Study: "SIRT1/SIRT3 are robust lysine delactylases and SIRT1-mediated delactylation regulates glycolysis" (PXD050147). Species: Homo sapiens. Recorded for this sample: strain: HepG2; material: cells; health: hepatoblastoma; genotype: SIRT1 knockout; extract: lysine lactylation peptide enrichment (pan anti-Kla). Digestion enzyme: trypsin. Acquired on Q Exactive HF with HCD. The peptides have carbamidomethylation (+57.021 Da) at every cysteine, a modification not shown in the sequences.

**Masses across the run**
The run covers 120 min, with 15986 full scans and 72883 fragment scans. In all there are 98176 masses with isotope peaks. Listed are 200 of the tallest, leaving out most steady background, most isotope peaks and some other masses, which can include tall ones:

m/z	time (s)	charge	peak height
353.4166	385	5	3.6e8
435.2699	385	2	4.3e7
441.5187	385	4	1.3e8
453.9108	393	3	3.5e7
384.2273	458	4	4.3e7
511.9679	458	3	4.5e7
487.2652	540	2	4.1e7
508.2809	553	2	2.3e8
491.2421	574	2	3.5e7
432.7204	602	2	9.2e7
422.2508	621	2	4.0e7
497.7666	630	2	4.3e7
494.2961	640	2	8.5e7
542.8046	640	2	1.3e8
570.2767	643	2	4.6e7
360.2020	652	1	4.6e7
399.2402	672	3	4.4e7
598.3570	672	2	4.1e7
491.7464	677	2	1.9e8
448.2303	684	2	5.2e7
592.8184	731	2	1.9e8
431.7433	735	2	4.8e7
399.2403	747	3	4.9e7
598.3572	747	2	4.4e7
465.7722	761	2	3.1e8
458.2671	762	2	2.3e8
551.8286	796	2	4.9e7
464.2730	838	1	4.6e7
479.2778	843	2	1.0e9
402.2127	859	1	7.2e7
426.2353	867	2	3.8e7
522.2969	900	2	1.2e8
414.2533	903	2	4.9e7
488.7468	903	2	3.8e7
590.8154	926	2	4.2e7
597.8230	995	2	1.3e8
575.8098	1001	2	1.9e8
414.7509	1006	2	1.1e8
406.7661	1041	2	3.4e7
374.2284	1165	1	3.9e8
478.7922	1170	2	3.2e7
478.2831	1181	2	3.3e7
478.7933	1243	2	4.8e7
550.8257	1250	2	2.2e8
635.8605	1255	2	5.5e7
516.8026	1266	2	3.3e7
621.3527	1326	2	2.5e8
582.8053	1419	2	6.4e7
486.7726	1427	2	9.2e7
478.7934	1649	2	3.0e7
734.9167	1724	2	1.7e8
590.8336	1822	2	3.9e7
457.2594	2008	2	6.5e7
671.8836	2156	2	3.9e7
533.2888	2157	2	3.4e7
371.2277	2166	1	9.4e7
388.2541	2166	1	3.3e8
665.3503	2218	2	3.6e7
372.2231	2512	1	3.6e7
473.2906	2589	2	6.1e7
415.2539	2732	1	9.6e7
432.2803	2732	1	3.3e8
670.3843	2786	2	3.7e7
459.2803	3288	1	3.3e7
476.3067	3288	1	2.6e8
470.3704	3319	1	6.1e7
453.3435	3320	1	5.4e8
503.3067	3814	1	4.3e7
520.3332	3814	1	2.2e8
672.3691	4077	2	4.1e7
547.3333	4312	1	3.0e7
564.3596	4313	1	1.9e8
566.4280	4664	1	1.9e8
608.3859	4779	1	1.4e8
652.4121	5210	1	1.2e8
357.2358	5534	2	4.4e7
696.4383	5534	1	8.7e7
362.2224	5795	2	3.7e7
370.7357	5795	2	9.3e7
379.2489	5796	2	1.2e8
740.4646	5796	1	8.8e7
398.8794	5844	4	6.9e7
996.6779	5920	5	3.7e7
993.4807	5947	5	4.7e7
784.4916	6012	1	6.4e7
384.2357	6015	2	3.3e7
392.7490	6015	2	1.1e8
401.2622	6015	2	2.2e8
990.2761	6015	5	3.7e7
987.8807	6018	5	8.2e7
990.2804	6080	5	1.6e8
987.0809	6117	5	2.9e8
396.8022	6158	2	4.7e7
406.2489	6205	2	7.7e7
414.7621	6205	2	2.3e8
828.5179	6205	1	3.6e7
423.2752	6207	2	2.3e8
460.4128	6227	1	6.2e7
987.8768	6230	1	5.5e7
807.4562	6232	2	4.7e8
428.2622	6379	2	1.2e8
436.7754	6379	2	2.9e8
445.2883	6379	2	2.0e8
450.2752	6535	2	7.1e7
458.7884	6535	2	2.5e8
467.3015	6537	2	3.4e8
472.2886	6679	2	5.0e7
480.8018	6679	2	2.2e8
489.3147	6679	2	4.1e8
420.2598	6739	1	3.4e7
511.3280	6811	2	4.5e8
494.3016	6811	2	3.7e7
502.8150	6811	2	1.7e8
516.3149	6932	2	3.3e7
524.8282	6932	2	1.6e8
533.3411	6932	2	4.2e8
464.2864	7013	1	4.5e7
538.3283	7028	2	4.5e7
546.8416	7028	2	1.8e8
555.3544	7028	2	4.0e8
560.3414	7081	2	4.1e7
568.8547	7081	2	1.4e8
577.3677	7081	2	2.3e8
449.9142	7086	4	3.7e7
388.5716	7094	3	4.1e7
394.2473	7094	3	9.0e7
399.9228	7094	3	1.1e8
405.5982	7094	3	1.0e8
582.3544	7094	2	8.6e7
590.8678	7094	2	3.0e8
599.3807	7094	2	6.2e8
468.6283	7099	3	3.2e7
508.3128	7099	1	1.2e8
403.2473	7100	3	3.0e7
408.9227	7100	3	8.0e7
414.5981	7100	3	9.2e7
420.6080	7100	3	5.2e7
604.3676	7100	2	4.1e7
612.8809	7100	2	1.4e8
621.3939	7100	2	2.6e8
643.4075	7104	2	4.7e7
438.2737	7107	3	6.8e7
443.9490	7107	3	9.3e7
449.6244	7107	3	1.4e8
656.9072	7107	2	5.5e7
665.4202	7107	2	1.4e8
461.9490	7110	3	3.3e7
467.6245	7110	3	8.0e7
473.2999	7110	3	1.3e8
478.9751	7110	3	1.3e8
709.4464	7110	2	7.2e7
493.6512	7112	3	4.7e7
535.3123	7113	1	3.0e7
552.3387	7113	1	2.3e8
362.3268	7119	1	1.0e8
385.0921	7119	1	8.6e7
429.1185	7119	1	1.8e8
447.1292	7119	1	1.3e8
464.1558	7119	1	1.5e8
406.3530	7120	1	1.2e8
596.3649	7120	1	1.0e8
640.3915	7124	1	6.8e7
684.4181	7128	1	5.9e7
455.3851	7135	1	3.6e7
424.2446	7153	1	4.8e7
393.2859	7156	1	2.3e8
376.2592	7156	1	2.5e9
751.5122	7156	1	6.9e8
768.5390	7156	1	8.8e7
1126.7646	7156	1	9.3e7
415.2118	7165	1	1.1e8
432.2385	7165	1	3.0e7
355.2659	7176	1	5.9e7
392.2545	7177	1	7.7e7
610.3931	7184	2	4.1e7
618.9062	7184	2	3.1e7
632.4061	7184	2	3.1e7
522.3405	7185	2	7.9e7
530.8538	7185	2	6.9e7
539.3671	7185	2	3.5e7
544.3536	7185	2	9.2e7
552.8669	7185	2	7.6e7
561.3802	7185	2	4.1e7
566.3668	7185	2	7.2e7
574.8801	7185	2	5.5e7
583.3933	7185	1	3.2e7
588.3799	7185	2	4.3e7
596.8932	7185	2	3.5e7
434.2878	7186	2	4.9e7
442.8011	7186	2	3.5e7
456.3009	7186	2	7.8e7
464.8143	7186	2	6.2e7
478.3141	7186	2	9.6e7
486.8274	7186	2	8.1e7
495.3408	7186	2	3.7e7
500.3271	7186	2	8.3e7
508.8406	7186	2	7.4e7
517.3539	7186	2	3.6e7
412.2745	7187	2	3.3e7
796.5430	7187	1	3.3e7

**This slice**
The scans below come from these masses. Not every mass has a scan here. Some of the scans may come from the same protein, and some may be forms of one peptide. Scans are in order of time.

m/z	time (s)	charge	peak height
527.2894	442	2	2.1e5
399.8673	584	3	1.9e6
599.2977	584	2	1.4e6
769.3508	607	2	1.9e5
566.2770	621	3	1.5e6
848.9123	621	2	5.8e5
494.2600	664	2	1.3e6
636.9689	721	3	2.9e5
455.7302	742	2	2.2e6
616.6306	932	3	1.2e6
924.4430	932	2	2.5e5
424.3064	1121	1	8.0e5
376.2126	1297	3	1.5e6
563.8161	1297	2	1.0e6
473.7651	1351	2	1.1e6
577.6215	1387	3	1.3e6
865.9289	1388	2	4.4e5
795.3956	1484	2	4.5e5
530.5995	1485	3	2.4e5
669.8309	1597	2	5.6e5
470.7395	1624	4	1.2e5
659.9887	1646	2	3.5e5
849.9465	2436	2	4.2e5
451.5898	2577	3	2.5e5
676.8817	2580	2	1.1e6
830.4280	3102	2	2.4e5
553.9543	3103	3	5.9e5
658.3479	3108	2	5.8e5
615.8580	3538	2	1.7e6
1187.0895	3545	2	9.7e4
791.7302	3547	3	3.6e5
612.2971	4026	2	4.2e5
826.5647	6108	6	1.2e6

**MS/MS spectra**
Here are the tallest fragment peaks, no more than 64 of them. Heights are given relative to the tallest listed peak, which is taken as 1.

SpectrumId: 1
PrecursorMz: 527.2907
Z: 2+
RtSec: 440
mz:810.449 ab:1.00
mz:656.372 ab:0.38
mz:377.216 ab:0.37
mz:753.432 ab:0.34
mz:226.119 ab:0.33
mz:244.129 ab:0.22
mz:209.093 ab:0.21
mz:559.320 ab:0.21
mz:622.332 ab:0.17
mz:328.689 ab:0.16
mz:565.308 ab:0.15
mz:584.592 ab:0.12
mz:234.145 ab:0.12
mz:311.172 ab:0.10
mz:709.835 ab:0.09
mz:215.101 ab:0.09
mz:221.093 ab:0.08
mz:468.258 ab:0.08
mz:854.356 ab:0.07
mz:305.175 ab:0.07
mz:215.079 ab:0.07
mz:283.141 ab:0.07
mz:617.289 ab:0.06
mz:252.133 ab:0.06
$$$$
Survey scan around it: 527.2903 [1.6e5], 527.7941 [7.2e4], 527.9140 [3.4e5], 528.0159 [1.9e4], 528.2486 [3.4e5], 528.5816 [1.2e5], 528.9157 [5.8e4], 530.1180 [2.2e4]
Explained peaks:
226.119 → b_2-18
244.129 → b_2
252.133 → internal GPP
283.141 → b_3-18
328.689 → y_5^2+
377.216 → y_6^2+
559.320 → y_4
656.372 → y_5
753.432 → y_6
810.449 → y_7
Candidate sequences: {"DKGPPPK(+72.02)SR": "85%"}

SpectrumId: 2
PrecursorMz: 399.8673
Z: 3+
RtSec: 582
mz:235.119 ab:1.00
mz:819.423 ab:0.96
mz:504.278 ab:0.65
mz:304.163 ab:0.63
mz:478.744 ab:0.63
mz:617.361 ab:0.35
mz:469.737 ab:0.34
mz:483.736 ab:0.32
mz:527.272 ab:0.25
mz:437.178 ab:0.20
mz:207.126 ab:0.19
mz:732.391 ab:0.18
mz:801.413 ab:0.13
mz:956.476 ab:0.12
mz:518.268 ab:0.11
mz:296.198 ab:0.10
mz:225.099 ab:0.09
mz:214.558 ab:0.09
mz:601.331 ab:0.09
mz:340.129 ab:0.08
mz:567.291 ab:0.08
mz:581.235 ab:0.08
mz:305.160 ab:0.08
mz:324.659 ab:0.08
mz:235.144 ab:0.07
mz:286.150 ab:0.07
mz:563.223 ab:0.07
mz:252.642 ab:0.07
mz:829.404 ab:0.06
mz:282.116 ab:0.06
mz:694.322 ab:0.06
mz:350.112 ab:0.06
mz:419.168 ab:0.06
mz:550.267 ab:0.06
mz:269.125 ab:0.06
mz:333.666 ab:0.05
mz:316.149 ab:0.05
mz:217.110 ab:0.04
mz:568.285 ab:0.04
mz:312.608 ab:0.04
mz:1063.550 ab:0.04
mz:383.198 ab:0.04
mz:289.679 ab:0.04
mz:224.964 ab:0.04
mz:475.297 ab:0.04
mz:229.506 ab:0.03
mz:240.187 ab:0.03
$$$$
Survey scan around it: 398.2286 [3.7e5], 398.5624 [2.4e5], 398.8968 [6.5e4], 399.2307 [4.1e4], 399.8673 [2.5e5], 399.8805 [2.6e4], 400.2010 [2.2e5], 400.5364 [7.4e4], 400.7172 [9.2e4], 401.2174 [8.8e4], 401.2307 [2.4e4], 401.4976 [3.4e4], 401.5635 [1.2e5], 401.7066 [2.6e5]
Explained peaks:
207.126 → internal PH-28
225.099 → internal HS
235.119 → internal PH
252.642 → y_3^2+
282.116 → b_6-18^2+
286.150 → y_2-18
304.163 → y_2
316.149 → internal SDL
340.129 → internal HSD
437.178 → internal PHSD
469.737 → y_7-18^2+
478.744 → y_7^2+
504.278 → y_3
518.268 → y_8-18^2+
527.272 → y_8^2+
550.267 → internal PHSDL
563.223 → b_6-18
581.235 → b_6
617.361 → y_4
694.322 → b_7
732.391 → y_5
801.413 → y_6-18
819.423 → y_6
956.476 → y_7
Candidate sequences: {"GSPHSDLK(+72.02)ER": "90%"}

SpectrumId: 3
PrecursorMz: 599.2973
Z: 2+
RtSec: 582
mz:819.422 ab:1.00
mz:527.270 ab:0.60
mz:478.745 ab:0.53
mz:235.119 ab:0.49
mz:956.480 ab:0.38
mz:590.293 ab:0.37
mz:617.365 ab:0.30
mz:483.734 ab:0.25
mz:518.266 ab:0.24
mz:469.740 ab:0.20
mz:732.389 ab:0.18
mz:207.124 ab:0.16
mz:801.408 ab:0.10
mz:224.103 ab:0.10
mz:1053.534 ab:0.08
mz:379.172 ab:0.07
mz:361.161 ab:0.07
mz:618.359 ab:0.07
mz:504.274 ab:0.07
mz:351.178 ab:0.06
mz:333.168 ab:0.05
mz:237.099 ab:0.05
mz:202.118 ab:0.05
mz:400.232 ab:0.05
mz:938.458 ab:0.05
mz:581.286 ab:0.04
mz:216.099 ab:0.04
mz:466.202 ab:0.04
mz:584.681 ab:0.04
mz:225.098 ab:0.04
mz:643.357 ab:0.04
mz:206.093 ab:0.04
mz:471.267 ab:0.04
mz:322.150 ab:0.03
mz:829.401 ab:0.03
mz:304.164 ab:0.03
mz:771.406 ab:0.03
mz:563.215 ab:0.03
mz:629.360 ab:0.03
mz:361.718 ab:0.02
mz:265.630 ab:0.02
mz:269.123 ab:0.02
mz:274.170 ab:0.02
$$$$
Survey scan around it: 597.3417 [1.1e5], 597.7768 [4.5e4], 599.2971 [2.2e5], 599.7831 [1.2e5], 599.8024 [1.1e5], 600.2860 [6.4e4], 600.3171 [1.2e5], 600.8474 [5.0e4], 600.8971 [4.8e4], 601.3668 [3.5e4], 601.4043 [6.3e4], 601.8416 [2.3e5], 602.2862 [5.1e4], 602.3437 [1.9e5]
Same neutral mass as scan 2, at another charge and at about the same time. Recurring here: scan 2's y_2, y_3, y_4, y_5, y_6, y_7, y_7^2+ and y_8^2+.
Explained peaks:
207.124 → internal PH-28
224.103 → b_3-18
225.098 → internal HS
235.119 → internal PH
304.164 → y_2
322.150 → internal SPH
351.178 → a_4
361.161 → b_4-18
379.172 → b_4
466.202 → b_5
469.740 → y_7-18^2+
478.745 → y_7^2+
504.274 → y_3
518.266 → y_8-18^2+
527.270 → y_8^2+
590.293 → parent-18^2+
617.365 → y_4
732.389 → y_5
801.408 → y_6-18
819.422 → y_6
956.480 → y_7
1053.534 → y_8
Candidate sequences: {"GSPHSDLK(+72.02)ER": "90%"}

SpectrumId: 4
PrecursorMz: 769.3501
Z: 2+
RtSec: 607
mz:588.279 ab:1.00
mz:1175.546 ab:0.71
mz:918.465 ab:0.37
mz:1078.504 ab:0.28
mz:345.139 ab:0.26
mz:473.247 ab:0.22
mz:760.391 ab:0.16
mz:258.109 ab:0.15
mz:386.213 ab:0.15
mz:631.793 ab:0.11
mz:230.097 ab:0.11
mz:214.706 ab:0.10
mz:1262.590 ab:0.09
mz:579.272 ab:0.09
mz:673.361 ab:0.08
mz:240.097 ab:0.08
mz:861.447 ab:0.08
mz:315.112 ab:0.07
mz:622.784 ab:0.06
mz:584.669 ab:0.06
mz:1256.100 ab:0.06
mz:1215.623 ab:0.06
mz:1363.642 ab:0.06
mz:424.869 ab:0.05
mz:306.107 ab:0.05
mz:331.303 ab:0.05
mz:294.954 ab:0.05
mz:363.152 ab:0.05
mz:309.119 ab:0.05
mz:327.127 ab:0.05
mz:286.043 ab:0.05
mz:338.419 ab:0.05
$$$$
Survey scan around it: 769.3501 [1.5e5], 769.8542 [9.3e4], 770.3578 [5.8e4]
Explained peaks:
258.109 → b_3-18
315.112 → internal PCG
345.139 → b_4-18
363.152 → b_4
386.213 → y_3
473.247 → y_4
579.272 → y_10-18^2+
588.279 → y_10^2+
622.784 → y_11-18^2+
631.793 → y_11^2+
673.361 → y_5
760.391 → y_6
861.447 → y_7
918.465 → y_8
1078.504 → y_9
1175.546 → y_10
1262.590 → y_11
1363.642 → y_12
Candidate sequences: {"SSTSPCGTSK(+72.02)SPNR": "90%"}

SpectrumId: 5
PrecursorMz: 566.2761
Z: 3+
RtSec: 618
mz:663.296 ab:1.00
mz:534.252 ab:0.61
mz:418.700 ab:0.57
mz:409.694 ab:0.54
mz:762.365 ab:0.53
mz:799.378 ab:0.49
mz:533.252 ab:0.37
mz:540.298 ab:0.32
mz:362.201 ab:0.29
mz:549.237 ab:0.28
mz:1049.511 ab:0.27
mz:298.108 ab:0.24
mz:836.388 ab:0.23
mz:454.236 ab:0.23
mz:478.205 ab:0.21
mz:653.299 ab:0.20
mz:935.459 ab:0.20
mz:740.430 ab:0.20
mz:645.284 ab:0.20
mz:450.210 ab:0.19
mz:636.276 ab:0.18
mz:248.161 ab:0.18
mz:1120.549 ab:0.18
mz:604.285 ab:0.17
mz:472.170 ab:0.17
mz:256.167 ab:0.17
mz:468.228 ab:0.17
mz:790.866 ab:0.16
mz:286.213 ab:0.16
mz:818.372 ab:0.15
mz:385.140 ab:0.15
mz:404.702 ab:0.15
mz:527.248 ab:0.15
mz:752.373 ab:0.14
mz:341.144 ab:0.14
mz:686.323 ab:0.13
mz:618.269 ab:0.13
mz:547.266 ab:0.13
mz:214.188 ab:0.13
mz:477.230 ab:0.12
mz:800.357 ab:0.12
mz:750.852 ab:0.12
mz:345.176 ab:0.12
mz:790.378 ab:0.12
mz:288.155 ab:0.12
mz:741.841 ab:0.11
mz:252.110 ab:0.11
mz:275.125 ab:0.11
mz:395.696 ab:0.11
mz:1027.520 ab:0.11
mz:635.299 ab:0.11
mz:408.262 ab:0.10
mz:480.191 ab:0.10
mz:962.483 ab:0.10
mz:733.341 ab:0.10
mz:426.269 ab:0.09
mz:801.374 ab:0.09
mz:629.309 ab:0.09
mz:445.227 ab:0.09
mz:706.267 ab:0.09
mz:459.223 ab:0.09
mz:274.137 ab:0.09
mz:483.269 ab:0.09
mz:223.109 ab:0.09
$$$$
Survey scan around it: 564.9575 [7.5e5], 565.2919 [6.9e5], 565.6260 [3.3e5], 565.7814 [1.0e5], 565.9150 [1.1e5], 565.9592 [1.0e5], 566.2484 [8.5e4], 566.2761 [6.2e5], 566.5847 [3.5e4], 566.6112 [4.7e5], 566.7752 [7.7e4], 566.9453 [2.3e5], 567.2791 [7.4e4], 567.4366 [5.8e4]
Explained peaks:
248.161 → y_2
252.110 → internal NH
288.155 → internal SK(+72.02)
341.144 → internal PEN
345.176 → y_3-17
362.201 → y_3
459.223 → y_4-18
468.228 → b_8^2+
477.230 → y_4
478.205 → internal PENH
533.252 → y_14^3+
534.252 → y_5
629.309 → y_11^2+
636.276 → internal PENHAS
645.284 → y_6-18
663.296 → y_6
686.323 → y_12^2+
741.841 → y_13-18^2+
750.852 → y_13^2+
762.365 → y_7
790.378 → y_14-18^2+
790.866 → y_14-17^2+
799.378 → y_14^2+
935.459 → b_8
962.483 → y_8
1049.511 → y_9
1120.549 → y_10
Candidate sequences: {"VPENHASK(+72.02)VEGDNTK": "90%"}

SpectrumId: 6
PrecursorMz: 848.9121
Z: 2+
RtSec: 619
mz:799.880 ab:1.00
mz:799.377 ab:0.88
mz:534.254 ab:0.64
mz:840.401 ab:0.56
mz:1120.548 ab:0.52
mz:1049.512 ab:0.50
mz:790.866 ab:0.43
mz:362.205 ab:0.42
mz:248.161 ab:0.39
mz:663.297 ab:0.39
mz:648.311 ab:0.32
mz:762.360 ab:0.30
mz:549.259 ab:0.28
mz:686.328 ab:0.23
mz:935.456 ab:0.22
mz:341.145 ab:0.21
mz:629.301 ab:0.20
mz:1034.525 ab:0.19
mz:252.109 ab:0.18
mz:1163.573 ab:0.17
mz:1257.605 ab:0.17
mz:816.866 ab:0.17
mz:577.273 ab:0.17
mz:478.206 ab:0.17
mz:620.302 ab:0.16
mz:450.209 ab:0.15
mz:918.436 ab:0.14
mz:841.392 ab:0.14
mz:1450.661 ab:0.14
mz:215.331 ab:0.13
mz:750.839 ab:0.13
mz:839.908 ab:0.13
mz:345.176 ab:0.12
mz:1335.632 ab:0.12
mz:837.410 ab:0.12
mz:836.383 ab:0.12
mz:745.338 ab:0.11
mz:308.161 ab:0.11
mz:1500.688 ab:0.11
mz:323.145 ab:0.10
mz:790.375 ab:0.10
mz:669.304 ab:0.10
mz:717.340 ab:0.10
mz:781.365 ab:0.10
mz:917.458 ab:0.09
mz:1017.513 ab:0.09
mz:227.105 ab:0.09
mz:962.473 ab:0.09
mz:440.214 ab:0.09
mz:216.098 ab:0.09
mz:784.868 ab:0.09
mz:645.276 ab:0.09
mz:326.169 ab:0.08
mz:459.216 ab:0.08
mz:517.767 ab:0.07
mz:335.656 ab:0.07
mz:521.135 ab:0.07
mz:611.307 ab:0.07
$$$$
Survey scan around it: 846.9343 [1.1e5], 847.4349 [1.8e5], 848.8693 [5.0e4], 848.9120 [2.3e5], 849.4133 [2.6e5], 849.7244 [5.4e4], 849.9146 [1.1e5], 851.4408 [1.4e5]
Same neutral mass as scan 5, in a different charge state and at about the same time. Recurring here: that scan's y_7, y_8, y_9, y_10, y_11^2+, y_12^2+, y_13^2+ and y_14^2+.
Explained peaks:
216.098 → internal NT
227.105 → internal PE
248.161 → y_2
252.109 → internal NH
308.161 → b_3-18
323.145 → internal NHA
326.169 → b_3
341.145 → internal PEN
345.176 → y_3-17
362.205 → y_3
440.214 → b_4
459.216 → y_4-18
478.206 → internal PENH
517.767 → b_9^2+
534.254 → y_5
577.273 → b_5
620.302 → y_11-18^2+
629.301 → y_11^2+
645.276 → y_6-18
648.311 → b_6
663.297 → y_6
686.328 → y_12^2+
717.340 → b_7-18
745.338 → y_7-17
750.839 → y_13^2+
762.360 → y_7
790.375 → y_14-18^2+
790.866 → y_14-17^2+
799.377 → y_14^2+
799.880 → y_14^2+ isotope
839.908 → parent-18^2+
840.401 → parent-17^2+
917.458 → b_8-18
918.436 → b_8-17
935.456 → b_8
962.473 → y_8
1017.513 → b_9-17
1034.525 → b_9
1049.512 → y_9
1120.548 → y_10
1163.573 → b_10
1257.605 → y_11
1335.632 → b_12
1500.688 → y_13
Candidate sequences: {"VPENHASK(+72.02)VEGDNTK": "90%"}

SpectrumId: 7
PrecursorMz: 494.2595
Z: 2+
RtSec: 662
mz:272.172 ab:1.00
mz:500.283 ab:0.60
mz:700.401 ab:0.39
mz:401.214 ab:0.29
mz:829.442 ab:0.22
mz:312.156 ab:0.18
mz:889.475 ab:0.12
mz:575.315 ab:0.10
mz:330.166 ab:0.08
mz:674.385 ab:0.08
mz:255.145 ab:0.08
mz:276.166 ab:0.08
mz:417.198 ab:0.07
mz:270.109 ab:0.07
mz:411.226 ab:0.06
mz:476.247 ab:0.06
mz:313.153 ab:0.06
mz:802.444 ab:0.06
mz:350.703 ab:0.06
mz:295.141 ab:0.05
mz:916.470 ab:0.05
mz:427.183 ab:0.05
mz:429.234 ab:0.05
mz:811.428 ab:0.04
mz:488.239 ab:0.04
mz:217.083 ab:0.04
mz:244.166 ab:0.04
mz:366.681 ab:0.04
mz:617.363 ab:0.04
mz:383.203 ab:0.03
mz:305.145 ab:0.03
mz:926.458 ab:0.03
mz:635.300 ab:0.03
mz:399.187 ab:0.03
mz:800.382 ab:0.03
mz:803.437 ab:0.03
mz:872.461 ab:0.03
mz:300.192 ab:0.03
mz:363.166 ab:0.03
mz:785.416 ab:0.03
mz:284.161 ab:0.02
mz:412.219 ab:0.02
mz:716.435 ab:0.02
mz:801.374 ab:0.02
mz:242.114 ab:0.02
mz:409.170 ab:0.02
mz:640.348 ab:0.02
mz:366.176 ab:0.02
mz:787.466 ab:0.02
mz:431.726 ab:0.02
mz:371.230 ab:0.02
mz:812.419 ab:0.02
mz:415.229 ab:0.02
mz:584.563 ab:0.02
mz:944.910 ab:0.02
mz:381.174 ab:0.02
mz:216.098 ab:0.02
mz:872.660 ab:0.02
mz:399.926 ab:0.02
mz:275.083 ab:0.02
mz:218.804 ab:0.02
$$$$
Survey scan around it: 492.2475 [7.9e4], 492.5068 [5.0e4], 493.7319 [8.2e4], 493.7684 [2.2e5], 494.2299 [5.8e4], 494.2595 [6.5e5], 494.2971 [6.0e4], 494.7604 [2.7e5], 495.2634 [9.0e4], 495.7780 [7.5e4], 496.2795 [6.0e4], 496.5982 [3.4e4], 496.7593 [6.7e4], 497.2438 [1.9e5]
Explained peaks:
217.083 → internal SE
255.145 → y_2-17
270.109 → b_3-18
272.172 → y_2
300.192 → internal K(+72.02)V
312.156 → internal EK(+72.02)-18
330.166 → internal EK(+72.02)
350.703 → y_5^2+
383.203 → y_3-18
399.187 → internal SEK(+72.02)-18
401.214 → y_3
411.226 → internal EK(+72.02)V-18
415.229 → y_6^2+
417.198 → internal SEK(+72.02)
429.234 → internal EK(+72.02)V
488.239 → b_4
500.283 → y_4
700.401 → y_5
811.428 → y_6-18
812.419 → y_6-17
829.442 → y_6
916.470 → y_7
Candidate sequences: {"ASEK(+72.02)VEPR": "90%"}

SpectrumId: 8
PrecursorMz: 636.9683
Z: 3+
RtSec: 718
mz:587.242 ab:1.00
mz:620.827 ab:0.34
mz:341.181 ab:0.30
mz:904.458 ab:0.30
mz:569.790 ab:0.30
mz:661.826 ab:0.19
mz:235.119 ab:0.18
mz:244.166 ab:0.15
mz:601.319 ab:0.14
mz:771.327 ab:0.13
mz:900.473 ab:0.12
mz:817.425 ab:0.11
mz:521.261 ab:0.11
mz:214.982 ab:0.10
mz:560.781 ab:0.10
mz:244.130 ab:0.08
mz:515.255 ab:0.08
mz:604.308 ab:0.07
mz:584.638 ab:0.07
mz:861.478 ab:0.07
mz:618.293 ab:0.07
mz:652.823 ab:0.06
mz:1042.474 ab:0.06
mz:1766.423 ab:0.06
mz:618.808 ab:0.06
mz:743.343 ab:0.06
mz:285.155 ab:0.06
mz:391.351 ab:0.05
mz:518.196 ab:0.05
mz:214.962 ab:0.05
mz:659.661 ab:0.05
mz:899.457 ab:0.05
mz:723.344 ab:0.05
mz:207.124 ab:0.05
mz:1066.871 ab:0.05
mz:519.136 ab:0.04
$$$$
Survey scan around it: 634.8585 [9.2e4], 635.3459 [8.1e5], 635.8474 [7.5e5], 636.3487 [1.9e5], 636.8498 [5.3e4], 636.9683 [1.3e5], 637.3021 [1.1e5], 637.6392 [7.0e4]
Explained peaks:
207.124 → internal PH-28
235.119 → internal PH
244.166 → y_2
521.261 → y_9^2+
560.781 → y_10-18^2+
569.790 → y_10^2+
587.242 → b_5
604.308 → y_4
652.823 → y_12-18^2+
661.826 → y_12^2+
771.327 → b_7
817.425 → y_7
904.458 → y_8
Candidate sequences: {"REEGDPSPHSGGVCK(+72.02)PK": "40%"}

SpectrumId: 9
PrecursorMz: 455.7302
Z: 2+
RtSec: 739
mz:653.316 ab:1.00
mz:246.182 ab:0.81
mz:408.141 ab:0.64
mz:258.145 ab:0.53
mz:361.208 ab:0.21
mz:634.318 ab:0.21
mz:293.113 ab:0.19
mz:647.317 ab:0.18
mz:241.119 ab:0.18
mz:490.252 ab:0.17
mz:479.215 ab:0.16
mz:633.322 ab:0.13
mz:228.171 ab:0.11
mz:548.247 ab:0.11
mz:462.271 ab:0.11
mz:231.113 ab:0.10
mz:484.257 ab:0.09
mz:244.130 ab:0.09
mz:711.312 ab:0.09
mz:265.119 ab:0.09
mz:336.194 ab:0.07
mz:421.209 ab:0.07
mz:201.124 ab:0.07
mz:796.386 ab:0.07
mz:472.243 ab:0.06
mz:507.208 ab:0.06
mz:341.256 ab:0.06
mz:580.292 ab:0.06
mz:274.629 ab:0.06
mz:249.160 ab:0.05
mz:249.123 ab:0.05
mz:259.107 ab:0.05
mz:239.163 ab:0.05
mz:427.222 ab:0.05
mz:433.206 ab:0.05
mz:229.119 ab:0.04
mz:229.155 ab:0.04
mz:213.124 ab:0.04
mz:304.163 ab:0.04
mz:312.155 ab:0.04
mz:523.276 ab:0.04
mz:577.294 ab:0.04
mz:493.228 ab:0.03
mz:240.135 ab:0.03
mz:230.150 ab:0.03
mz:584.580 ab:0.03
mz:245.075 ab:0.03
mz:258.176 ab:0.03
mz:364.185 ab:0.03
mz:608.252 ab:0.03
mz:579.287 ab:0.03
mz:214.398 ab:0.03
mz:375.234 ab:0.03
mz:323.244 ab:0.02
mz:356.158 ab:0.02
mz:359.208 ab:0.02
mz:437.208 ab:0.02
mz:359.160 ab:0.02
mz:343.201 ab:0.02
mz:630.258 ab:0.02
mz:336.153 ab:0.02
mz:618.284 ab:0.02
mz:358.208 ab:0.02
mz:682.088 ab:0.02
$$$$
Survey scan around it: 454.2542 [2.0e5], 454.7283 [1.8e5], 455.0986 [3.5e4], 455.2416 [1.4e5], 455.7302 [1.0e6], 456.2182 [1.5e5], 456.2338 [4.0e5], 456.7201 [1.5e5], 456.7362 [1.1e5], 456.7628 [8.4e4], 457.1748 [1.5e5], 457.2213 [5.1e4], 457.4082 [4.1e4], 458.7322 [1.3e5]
Explained peaks:
228.171 → y_2-18
229.155 → y_2-17
230.150 → a_2
240.135 → b_2-18
241.119 → b_2-17
245.075 → internal ED
246.182 → y_2
258.145 → b_2
265.119 → internal YE-28
293.113 → internal YE
336.194 → internal K(+72.02)Y-28
343.201 → y_3-18
361.208 → y_3
364.185 → internal K(+72.02)Y
408.141 → internal YED
421.209 → b_3
427.222 → y_6^2+
472.243 → y_4-18
490.252 → y_4
493.228 → internal K(+72.02)YE
507.208 → internal YEDV
653.316 → y_5
Candidate sequences: {"GK(+72.02)YEDVK": "90%"}

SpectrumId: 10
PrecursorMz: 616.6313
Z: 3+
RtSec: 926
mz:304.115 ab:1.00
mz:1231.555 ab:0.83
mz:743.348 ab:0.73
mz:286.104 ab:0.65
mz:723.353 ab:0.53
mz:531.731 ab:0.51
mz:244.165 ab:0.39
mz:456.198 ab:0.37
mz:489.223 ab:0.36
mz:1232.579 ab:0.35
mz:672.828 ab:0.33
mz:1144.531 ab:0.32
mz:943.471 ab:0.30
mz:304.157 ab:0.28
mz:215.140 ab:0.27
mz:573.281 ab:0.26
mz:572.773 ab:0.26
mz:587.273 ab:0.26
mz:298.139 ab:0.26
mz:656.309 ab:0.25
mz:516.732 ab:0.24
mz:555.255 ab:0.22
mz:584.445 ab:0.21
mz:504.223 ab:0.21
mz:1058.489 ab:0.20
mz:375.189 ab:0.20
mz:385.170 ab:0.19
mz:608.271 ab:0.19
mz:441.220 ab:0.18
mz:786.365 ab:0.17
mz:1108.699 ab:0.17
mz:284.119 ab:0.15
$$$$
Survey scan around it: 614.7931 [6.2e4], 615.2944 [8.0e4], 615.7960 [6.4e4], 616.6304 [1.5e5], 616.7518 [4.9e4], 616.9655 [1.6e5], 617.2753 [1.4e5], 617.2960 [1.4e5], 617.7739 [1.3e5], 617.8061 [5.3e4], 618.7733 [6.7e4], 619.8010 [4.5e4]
Explained peaks:
215.140 → internal TI
286.104 → b_3-18
304.115 → b_3
304.157 → y_2
385.170 → b_4-18
441.220 → y_3
504.223 → b_5
555.255 → y_4
572.773 → y_9^2+
656.309 → y_5
672.828 → y_11^2+
723.353 → y_12^2+
743.348 → y_6
943.471 → y_7
1144.531 → y_9
1231.555 → y_10
Candidate sequences: {"TSDVTISSNK(+72.02)STNHER": "90%"}

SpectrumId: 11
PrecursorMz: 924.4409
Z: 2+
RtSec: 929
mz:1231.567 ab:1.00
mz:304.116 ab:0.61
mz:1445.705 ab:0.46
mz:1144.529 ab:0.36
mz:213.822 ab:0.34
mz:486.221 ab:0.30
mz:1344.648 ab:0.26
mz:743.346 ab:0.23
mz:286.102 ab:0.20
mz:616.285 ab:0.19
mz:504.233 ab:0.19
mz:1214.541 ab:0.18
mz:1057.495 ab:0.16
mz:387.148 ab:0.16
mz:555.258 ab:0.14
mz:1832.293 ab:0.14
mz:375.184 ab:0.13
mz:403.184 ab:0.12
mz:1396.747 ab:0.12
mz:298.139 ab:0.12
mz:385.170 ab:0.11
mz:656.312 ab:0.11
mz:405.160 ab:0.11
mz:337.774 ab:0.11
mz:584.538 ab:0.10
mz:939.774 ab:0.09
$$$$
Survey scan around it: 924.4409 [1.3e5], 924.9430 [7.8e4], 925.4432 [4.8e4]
The same neutral mass as scan 10, in a different charge state and at about the same time. Recurring here: that scan's b_3, b_5, y_4, y_5, y_6, y_9 and y_10.
Explained peaks:
286.102 → b_3-18
304.116 → b_3
385.170 → b_4-18
403.184 → b_4
486.221 → b_5-18
504.233 → b_5
555.258 → y_4
616.285 → y_10^2+
656.312 → y_5
743.346 → y_6
1057.495 → y_8
1144.529 → y_9
1214.541 → y_10-17
1231.567 → y_10
1344.648 → y_11
1445.705 → y_12
Candidate sequences: {"TSDVTISSNK(+72.02)STNHER": "90%"}

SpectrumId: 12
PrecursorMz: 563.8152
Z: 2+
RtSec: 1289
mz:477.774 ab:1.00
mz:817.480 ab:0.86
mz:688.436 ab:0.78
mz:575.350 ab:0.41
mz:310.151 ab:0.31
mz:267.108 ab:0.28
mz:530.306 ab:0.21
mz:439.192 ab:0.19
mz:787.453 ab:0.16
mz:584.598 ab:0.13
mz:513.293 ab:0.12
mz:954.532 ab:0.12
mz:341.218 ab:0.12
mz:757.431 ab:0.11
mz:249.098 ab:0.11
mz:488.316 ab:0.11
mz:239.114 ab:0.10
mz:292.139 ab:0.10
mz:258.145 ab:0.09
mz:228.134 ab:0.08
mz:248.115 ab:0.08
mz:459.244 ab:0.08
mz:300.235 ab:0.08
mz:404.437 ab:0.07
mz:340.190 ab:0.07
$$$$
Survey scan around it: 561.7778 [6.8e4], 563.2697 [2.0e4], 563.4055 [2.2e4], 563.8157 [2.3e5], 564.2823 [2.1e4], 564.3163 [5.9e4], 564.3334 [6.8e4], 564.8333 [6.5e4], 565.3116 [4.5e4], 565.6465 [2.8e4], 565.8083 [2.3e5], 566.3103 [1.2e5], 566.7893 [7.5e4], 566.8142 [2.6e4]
Explained peaks:
239.114 → internal HE-28
249.098 → internal HE-18
267.108 → internal HE
292.139 → b_3-18
310.151 → b_3
439.192 → b_4
477.774 → y_7^2+
488.316 → y_3
513.293 → y_8^2+
575.350 → y_4
688.436 → y_5
817.480 → y_6
954.532 → y_7
Candidate sequences: {"TAHEISLK(+72.02)R": "85%"}

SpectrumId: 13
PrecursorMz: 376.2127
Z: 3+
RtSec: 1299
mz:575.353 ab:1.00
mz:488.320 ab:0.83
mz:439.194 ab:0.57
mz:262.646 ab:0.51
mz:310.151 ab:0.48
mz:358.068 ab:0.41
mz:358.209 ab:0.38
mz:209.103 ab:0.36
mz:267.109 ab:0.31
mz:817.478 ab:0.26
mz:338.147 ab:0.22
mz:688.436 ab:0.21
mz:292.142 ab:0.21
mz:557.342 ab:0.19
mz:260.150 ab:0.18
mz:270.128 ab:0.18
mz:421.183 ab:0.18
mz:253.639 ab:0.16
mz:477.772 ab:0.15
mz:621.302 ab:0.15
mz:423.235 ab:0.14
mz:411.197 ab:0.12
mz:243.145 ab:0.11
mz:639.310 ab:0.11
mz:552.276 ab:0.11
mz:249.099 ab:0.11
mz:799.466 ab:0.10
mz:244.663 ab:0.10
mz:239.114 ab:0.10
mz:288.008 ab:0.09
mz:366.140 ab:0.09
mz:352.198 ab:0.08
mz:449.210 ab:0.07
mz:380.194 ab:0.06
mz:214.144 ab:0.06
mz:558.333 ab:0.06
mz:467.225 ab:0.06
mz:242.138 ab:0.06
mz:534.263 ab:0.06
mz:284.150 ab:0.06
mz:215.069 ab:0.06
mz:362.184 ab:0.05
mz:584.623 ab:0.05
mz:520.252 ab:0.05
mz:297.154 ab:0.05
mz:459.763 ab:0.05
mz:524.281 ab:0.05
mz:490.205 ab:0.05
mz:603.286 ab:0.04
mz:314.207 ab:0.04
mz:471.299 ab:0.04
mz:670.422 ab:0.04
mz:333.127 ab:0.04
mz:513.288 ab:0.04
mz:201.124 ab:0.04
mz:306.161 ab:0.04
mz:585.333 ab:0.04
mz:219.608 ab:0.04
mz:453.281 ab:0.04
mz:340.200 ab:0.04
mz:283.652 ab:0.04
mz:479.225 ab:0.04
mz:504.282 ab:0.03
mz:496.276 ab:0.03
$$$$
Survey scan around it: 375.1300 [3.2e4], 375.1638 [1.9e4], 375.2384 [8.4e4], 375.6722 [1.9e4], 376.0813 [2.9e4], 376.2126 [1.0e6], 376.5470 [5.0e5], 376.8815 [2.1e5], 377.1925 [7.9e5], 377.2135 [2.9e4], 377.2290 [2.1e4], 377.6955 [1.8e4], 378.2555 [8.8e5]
Same neutral mass as scan 12, at another charge and at about the same time. The peaks in common include that scan's b_3, b_4, y_3, y_4, y_5, y_6, y_7^2+ and y_8^2+.
Explained peaks:
201.124 → internal IS
209.103 → internal AH
239.114 → internal HE-28
244.663 → y_3^2+
249.099 → internal HE-18
267.109 → internal HE
292.142 → b_3-18
310.151 → b_3
314.207 → internal LK(+72.02)
338.147 → internal AHE
358.209 → y_2-17
362.184 → internal HEI-18
380.194 → internal HEI
411.197 → a_4
421.183 → b_4-18
439.194 → b_4
467.225 → internal HEIS
477.772 → y_7^2+
488.320 → y_3
504.282 → y_8-18^2+
513.288 → y_8^2+
524.281 → a_5
534.263 → b_5-18
552.276 → b_5
557.342 → y_4-18
575.353 → y_4
621.302 → b_6-18
639.310 → b_6
670.422 → y_5-18
688.436 → y_5
799.466 → y_6-18
817.478 → y_6
Candidate sequences: {"TAHEISLK(+72.02)R": "90%"}

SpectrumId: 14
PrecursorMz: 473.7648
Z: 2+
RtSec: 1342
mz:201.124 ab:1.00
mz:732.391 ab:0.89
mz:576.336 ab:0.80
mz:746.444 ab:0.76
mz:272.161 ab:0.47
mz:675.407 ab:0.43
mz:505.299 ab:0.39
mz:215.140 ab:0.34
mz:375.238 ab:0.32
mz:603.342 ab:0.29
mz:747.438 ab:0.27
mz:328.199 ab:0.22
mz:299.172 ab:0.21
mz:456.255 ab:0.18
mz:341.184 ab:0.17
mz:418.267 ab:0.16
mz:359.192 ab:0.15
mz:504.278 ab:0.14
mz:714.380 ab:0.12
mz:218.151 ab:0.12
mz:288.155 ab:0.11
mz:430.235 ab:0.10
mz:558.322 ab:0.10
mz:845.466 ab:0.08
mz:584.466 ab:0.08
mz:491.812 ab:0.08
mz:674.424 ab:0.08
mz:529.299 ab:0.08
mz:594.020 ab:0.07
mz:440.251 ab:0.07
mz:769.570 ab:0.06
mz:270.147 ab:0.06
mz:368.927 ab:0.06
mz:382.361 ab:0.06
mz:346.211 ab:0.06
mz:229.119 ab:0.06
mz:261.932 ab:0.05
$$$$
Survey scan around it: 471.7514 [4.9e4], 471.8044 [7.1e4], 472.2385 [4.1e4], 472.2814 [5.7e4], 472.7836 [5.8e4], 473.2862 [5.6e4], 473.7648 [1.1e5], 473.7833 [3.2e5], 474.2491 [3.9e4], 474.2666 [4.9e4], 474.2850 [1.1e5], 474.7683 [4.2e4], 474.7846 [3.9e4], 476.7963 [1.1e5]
Explained peaks:
215.140 → b_2
375.238 → y_2
504.278 → y_3
603.342 → y_4
714.380 → y_5-18
732.391 → y_5
845.466 → y_6
Candidate sequences: {"TLEVEK(+72.02)R": "90%"}

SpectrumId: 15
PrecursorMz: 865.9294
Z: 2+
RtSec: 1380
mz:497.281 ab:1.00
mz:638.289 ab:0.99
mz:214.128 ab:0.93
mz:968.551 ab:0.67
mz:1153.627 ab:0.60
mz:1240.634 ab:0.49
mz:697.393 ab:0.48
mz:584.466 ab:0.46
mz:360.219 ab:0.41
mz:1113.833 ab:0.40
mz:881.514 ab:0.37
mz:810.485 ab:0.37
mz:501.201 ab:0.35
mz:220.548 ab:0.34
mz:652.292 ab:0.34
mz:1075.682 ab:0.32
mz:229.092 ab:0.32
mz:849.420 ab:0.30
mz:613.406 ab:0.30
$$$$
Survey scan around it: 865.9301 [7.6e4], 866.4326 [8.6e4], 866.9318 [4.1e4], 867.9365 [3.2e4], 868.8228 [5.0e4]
Explained peaks:
229.092 → internal NN
360.219 → y_3
497.281 → y_4
697.393 → y_5
810.485 → y_6
881.514 → y_7
968.551 → y_8
1153.627 → y_10
Candidate sequences: {"FDNNSGQSAIK(+72.02)HNVK": "90%"}

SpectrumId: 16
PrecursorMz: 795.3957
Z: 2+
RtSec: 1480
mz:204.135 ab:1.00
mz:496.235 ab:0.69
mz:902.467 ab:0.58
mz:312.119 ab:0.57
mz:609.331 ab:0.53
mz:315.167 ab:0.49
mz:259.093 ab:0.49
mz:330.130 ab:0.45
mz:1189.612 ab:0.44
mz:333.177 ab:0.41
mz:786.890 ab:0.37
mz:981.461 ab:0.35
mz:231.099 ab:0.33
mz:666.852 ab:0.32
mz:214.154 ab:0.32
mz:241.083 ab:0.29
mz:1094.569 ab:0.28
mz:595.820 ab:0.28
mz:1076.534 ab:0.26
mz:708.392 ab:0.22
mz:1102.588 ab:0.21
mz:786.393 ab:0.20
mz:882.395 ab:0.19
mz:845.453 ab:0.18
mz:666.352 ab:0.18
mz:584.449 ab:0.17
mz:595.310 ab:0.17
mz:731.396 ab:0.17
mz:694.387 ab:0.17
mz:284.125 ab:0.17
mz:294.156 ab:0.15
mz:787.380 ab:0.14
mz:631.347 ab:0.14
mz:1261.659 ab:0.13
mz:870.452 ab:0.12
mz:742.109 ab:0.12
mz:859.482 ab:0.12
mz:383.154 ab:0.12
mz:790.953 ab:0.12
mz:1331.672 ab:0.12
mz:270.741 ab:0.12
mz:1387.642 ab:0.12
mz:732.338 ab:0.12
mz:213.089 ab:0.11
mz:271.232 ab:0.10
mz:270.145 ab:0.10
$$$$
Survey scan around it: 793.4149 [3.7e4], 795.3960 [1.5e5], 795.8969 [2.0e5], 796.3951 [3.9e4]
Explained peaks:
204.135 → y_2
231.099 → a_2
241.083 → b_2-18
259.093 → b_2
294.156 → internal GHV
312.119 → b_3-18
315.167 → y_3-18
330.130 → b_3
333.177 → y_3
383.154 → b_4-18
496.235 → y_4
595.310 → y_10^2+
609.331 → y_5
666.352 → y_12^2+
708.392 → y_6
786.393 → parent-18^2+
786.890 → parent-17^2+
845.453 → y_7
882.395 → b_8
902.467 → y_8
981.461 → b_9
1076.534 → b_10-18
1102.588 → y_9
1189.612 → y_10
1331.672 → y_12
Candidate sequences: {"EEAASK(+72.02)GHVIYEGK": "90%"}

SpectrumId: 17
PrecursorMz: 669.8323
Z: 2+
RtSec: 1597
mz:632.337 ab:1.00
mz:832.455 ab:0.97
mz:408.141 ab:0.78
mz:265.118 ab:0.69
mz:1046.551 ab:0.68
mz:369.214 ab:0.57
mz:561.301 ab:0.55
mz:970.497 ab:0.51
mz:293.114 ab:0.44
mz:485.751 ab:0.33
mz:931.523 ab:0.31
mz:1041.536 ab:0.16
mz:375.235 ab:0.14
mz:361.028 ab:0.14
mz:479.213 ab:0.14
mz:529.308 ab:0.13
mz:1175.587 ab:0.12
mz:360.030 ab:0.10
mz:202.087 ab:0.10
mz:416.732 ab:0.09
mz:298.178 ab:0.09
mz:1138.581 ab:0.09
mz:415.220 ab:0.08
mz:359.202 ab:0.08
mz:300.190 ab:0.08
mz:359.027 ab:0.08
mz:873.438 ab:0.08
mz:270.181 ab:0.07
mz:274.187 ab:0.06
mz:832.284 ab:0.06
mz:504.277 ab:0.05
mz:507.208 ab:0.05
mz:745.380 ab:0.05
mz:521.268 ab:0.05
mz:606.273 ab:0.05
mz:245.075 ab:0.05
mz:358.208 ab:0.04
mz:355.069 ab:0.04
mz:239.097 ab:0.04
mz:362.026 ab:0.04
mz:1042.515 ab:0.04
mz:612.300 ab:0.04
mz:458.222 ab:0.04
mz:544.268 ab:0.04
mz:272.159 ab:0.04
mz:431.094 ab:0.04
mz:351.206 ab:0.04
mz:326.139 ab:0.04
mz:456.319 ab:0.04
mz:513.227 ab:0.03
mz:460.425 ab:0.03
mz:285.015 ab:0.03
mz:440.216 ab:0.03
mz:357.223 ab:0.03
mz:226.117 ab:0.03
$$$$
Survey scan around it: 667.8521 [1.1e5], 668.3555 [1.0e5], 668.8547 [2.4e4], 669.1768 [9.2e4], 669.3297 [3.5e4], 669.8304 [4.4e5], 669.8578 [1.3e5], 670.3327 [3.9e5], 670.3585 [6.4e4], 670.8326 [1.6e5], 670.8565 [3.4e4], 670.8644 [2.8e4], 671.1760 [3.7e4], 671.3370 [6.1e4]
Explained peaks:
245.075 → internal ED
265.118 → a_2
272.159 → internal K(+72.02)A
274.187 → y_2
293.114 → b_2
300.190 → internal VK(+72.02)
357.223 → y_3-18
358.208 → y_3-17
375.235 → y_3
408.141 → b_3
415.220 → internal DVK(+72.02)
416.732 → y_7^2+
458.222 → internal K(+72.02)AGE
479.213 → a_4
504.277 → y_4
507.208 → b_4
544.268 → y_5-17
561.301 → y_5
632.337 → y_6
832.455 → y_7
931.523 → y_8
1046.551 → y_9
1175.587 → y_10
Candidate sequences: {"YEDVK(+72.02)AGETVR": "90%"}

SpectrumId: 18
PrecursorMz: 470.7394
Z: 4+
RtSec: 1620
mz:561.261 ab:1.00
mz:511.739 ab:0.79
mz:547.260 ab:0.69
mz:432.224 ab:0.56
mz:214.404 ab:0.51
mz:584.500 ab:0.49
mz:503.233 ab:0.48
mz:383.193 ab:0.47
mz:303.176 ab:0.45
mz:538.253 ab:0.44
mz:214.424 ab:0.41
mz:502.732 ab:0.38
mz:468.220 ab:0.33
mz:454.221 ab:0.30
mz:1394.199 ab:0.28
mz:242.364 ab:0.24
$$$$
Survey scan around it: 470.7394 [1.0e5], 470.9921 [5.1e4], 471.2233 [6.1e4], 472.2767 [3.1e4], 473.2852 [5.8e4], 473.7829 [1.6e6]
Explained peaks:
303.176 → y_2
432.224 → y_3
468.220 → b_7^2+
502.732 → b_8-18^2+
503.233 → b_8-17^2+
511.739 → b_8^2+
538.253 → b_9-18^2+
547.260 → b_9^2+
561.261 → y_4
Candidate sequences: {"HIK(+72.02)AM(+15.99)HESALLEEQR": "35%"}

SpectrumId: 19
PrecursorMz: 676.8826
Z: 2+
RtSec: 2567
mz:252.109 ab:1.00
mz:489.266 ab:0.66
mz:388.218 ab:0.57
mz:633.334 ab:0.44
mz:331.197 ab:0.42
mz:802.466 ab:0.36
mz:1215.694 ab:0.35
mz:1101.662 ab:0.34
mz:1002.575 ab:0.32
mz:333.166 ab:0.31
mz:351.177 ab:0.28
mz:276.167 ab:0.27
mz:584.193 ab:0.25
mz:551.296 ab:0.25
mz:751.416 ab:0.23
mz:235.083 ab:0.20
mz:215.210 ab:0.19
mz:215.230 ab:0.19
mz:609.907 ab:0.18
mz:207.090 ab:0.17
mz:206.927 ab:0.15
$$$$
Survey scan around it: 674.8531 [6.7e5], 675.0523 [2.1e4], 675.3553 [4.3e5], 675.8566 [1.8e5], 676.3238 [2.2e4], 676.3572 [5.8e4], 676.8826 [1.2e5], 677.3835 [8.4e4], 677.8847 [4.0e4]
Explained peaks:
235.083 → b_2-17
252.109 → b_2
331.197 → y_3
333.166 → b_3-18
351.177 → b_3
388.218 → y_4
489.266 → y_5
551.296 → b_4
751.416 → b_6
802.466 → y_8
1002.575 → y_9
1215.694 → y_11
Candidate sequences: {"HNVK(+72.02)SLITGPSK": "90%"}

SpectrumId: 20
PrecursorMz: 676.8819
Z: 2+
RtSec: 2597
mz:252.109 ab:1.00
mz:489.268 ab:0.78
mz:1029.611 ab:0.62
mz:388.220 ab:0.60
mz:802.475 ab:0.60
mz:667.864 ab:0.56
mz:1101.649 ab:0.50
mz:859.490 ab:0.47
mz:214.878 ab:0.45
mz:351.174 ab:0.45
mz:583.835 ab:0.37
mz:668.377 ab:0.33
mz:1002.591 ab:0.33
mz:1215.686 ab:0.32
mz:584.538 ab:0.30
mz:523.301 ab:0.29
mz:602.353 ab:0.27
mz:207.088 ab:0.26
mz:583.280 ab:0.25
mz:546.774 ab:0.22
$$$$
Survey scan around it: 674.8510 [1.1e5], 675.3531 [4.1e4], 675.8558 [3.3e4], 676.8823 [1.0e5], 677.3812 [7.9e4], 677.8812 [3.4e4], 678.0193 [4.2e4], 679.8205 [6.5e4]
Same precursor as scan 19. Shared peaks include scan 19's b_2, b_3, y_4, y_5, y_8, y_9 and y_11.
Explained peaks:
252.109 → b_2
351.174 → b_3
388.220 → y_4
489.268 → y_5
602.353 → y_6
667.864 → parent-18^2+
668.377 → parent-17^2+
802.475 → y_8
1002.591 → y_9
1101.649 → y_10
1215.686 → y_11
Candidate sequences: {"HNVK(+72.02)SLITGPSK": "90%"}

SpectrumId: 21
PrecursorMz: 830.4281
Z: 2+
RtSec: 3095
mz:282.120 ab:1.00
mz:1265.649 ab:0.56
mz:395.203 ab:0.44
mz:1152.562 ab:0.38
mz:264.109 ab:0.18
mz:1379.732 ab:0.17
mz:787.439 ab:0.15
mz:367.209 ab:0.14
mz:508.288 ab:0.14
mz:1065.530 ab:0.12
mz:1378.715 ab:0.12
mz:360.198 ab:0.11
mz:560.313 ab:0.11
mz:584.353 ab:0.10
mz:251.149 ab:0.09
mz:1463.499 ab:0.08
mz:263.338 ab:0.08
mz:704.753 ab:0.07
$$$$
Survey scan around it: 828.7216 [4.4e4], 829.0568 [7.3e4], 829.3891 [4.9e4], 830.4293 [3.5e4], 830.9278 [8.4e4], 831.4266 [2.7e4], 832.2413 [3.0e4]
Explained peaks:
251.149 → internal HI
264.109 → b_3-18
282.120 → b_3
360.198 → y_3
367.209 → a_4
395.203 → b_4
508.288 → b_5
560.313 → y_4
787.439 → y_6
1065.530 → y_8
1152.562 → y_9
1265.649 → y_10
Candidate sequences: {"SGHILSYDNIK(+72.02)NAR": "90%"}

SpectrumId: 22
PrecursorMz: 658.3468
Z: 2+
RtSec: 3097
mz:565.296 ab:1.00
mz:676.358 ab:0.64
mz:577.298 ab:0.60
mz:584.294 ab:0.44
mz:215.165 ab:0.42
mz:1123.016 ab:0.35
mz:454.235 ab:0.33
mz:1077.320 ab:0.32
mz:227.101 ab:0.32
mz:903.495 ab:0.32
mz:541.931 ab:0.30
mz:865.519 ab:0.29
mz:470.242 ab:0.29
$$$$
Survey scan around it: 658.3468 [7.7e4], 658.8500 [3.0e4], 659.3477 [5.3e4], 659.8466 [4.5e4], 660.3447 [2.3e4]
Explained peaks:
227.101 → internal PE
565.296 → y_9^2+
577.298 → y_4
676.358 → y_5
903.495 → y_7
Candidate sequences: {"VSPENLVDK(+72.02)SR": "40%"}

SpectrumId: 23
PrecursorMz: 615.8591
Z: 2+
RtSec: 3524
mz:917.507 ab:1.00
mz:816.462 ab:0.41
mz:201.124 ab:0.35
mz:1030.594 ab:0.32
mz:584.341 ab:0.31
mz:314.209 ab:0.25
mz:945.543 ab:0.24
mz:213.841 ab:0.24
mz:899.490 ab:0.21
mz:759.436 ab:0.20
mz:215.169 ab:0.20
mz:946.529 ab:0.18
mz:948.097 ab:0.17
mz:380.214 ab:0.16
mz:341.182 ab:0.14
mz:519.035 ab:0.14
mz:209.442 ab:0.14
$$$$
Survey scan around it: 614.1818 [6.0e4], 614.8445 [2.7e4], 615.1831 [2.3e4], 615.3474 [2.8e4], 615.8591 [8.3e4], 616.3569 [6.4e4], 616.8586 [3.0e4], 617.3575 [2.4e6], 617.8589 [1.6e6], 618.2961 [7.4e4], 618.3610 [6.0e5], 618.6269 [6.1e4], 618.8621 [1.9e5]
Explained peaks:
201.124 → b_2
314.209 → b_3
759.436 → y_6
816.462 → y_7
899.490 → y_8-18
917.507 → y_8
1030.594 → y_9
Candidate sequences: {"SLITGPSK(+72.02)LSR": "35%"}

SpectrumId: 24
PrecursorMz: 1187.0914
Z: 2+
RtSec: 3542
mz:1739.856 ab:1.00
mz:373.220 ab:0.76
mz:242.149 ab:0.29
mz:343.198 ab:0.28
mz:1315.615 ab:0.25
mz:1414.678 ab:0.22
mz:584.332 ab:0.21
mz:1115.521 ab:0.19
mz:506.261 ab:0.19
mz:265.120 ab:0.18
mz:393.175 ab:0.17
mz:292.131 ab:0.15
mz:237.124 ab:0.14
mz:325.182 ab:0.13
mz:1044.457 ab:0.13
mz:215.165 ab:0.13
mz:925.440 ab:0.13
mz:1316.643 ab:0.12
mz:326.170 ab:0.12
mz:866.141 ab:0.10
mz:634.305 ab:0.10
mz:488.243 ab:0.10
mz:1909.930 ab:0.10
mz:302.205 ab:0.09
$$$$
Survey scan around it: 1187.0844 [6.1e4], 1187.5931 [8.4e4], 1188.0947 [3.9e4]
Explained peaks:
237.124 → internal TY-28
242.149 → b_2
265.120 → internal TY
292.131 → internal YQ
325.182 → b_3-18
326.170 → b_3-17
343.198 → b_3
373.220 → y_3
393.175 → internal QTY
488.243 → y_4
506.261 → b_4
925.440 → y_16-18^2+
1044.457 → y_9
1115.521 → y_10
1315.615 → y_11
1414.678 → y_12
1739.856 → y_15
Candidate sequences: {"LQTYQPEVVK(+72.02)ANQAENDPTR": "90%"}

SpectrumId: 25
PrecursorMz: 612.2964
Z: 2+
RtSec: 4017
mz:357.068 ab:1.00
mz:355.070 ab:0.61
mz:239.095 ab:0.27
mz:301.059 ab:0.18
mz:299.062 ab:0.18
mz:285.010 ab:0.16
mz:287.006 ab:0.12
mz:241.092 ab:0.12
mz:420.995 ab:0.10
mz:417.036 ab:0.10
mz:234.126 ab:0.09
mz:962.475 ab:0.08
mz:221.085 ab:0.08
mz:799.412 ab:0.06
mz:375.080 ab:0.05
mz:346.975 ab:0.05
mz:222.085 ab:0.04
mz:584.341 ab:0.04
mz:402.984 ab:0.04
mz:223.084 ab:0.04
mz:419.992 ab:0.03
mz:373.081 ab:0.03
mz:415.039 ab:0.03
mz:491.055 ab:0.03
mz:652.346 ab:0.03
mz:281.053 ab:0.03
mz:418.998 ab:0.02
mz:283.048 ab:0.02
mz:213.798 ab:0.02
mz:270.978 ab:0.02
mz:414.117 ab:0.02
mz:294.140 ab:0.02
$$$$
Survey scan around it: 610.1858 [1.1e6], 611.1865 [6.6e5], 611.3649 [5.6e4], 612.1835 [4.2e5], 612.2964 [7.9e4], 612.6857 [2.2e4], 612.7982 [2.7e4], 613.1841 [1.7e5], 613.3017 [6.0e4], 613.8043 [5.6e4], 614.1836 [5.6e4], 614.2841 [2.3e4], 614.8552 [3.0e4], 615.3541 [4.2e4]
Explained peaks:
234.126 → a_2
652.346 → y_4
799.412 → y_5
962.475 → y_6
Candidate sequences: {"NFYFNYK(+72.02)R": "40%"}

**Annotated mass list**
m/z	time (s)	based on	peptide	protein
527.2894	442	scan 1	DKGPPPK(+72.02)SR	NCOR1
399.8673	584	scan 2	GSPHSDLK(+72.02)ER	NCOR1
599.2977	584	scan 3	GSPHSDLK(+72.02)ER	NCOR1
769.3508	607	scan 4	SSTSPCGTSK(+72.02)SPNR	NCOR1
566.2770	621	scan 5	VPENHASK(+72.02)VEGDNTK	NCOR1
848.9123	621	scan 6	VPENHASK(+72.02)VEGDNTK	NCOR1
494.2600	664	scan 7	ASEK(+72.02)VEPR	NCOR1
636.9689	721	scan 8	REEGDPSPHSGGVCK(+72.02)PK (only a guess)	NCOR1, if the peptide is right
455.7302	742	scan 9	GK(+72.02)YEDVK	NCOR1
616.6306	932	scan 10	TSDVTISSNK(+72.02)STNHER	NCOR1
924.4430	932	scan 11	TSDVTISSNK(+72.02)STNHER	NCOR1
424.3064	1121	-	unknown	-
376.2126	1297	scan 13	TAHEISLK(+72.02)R	NCOR1
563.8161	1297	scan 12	TAHEISLK(+72.02)R	NCOR1
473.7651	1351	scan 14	TLEVEK(+72.02)R	NCOR1
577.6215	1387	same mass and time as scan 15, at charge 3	FDNNSGQSAIK(+72.02)HNVK	NCOR1
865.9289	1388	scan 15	FDNNSGQSAIK(+72.02)HNVK	NCOR1
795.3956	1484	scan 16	EEAASK(+72.02)GHVIYEGK	NCOR1
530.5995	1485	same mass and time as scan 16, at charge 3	EEAASK(+72.02)GHVIYEGK	NCOR1
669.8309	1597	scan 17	YEDVK(+72.02)AGETVR	NCOR1
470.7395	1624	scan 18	HIK(+72.02)AM(+15.99)HESALLEEQR (only a guess)	NCOR1, if the peptide is right
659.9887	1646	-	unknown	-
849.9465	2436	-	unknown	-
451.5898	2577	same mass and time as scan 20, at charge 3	HNVK(+72.02)SLITGPSK	NCOR1
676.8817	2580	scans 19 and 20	HNVK(+72.02)SLITGPSK	NCOR1
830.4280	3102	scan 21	SGHILSYDNIK(+72.02)NAR	NCOR1
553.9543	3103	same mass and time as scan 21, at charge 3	SGHILSYDNIK(+72.02)NAR	NCOR1
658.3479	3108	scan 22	VSPENLVDK(+72.02)SR (only a guess)	NCOR1, if the peptide is right
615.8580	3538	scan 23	SLITGPSK(+72.02)LSR (only a guess)	NCOR1, if the peptide is right
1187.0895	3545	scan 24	LQTYQPEVVK(+72.02)ANQAENDPTR	NCOR1
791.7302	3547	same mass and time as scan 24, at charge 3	LQTYQPEVVK(+72.02)ANQAENDPTR	NCOR1
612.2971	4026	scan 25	NFYFNYK(+72.02)R (only a guess)	NCOR1, if the peptide is right
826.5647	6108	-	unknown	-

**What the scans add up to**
- Scans 1, 2, 3, 4, 5, 6, 7, 9, 10, 11, 12, 13, 14, 15, 16, 17, 19, 20, 21 and 24: 15 peptides of Nuclear receptor corepressor 1 (NCOR1, O75376). These scans cover residues 828-842, 849-856, 989-1002, 1202-1229, 1237-1245, 1280-1289, 1390-1412, 1433-1445, 1502-1517, 1870-1876, 1906-1914 and 1989-2008 of its 2440 residues. Scans 8, 18, 22, 23 and 25 may belong here too.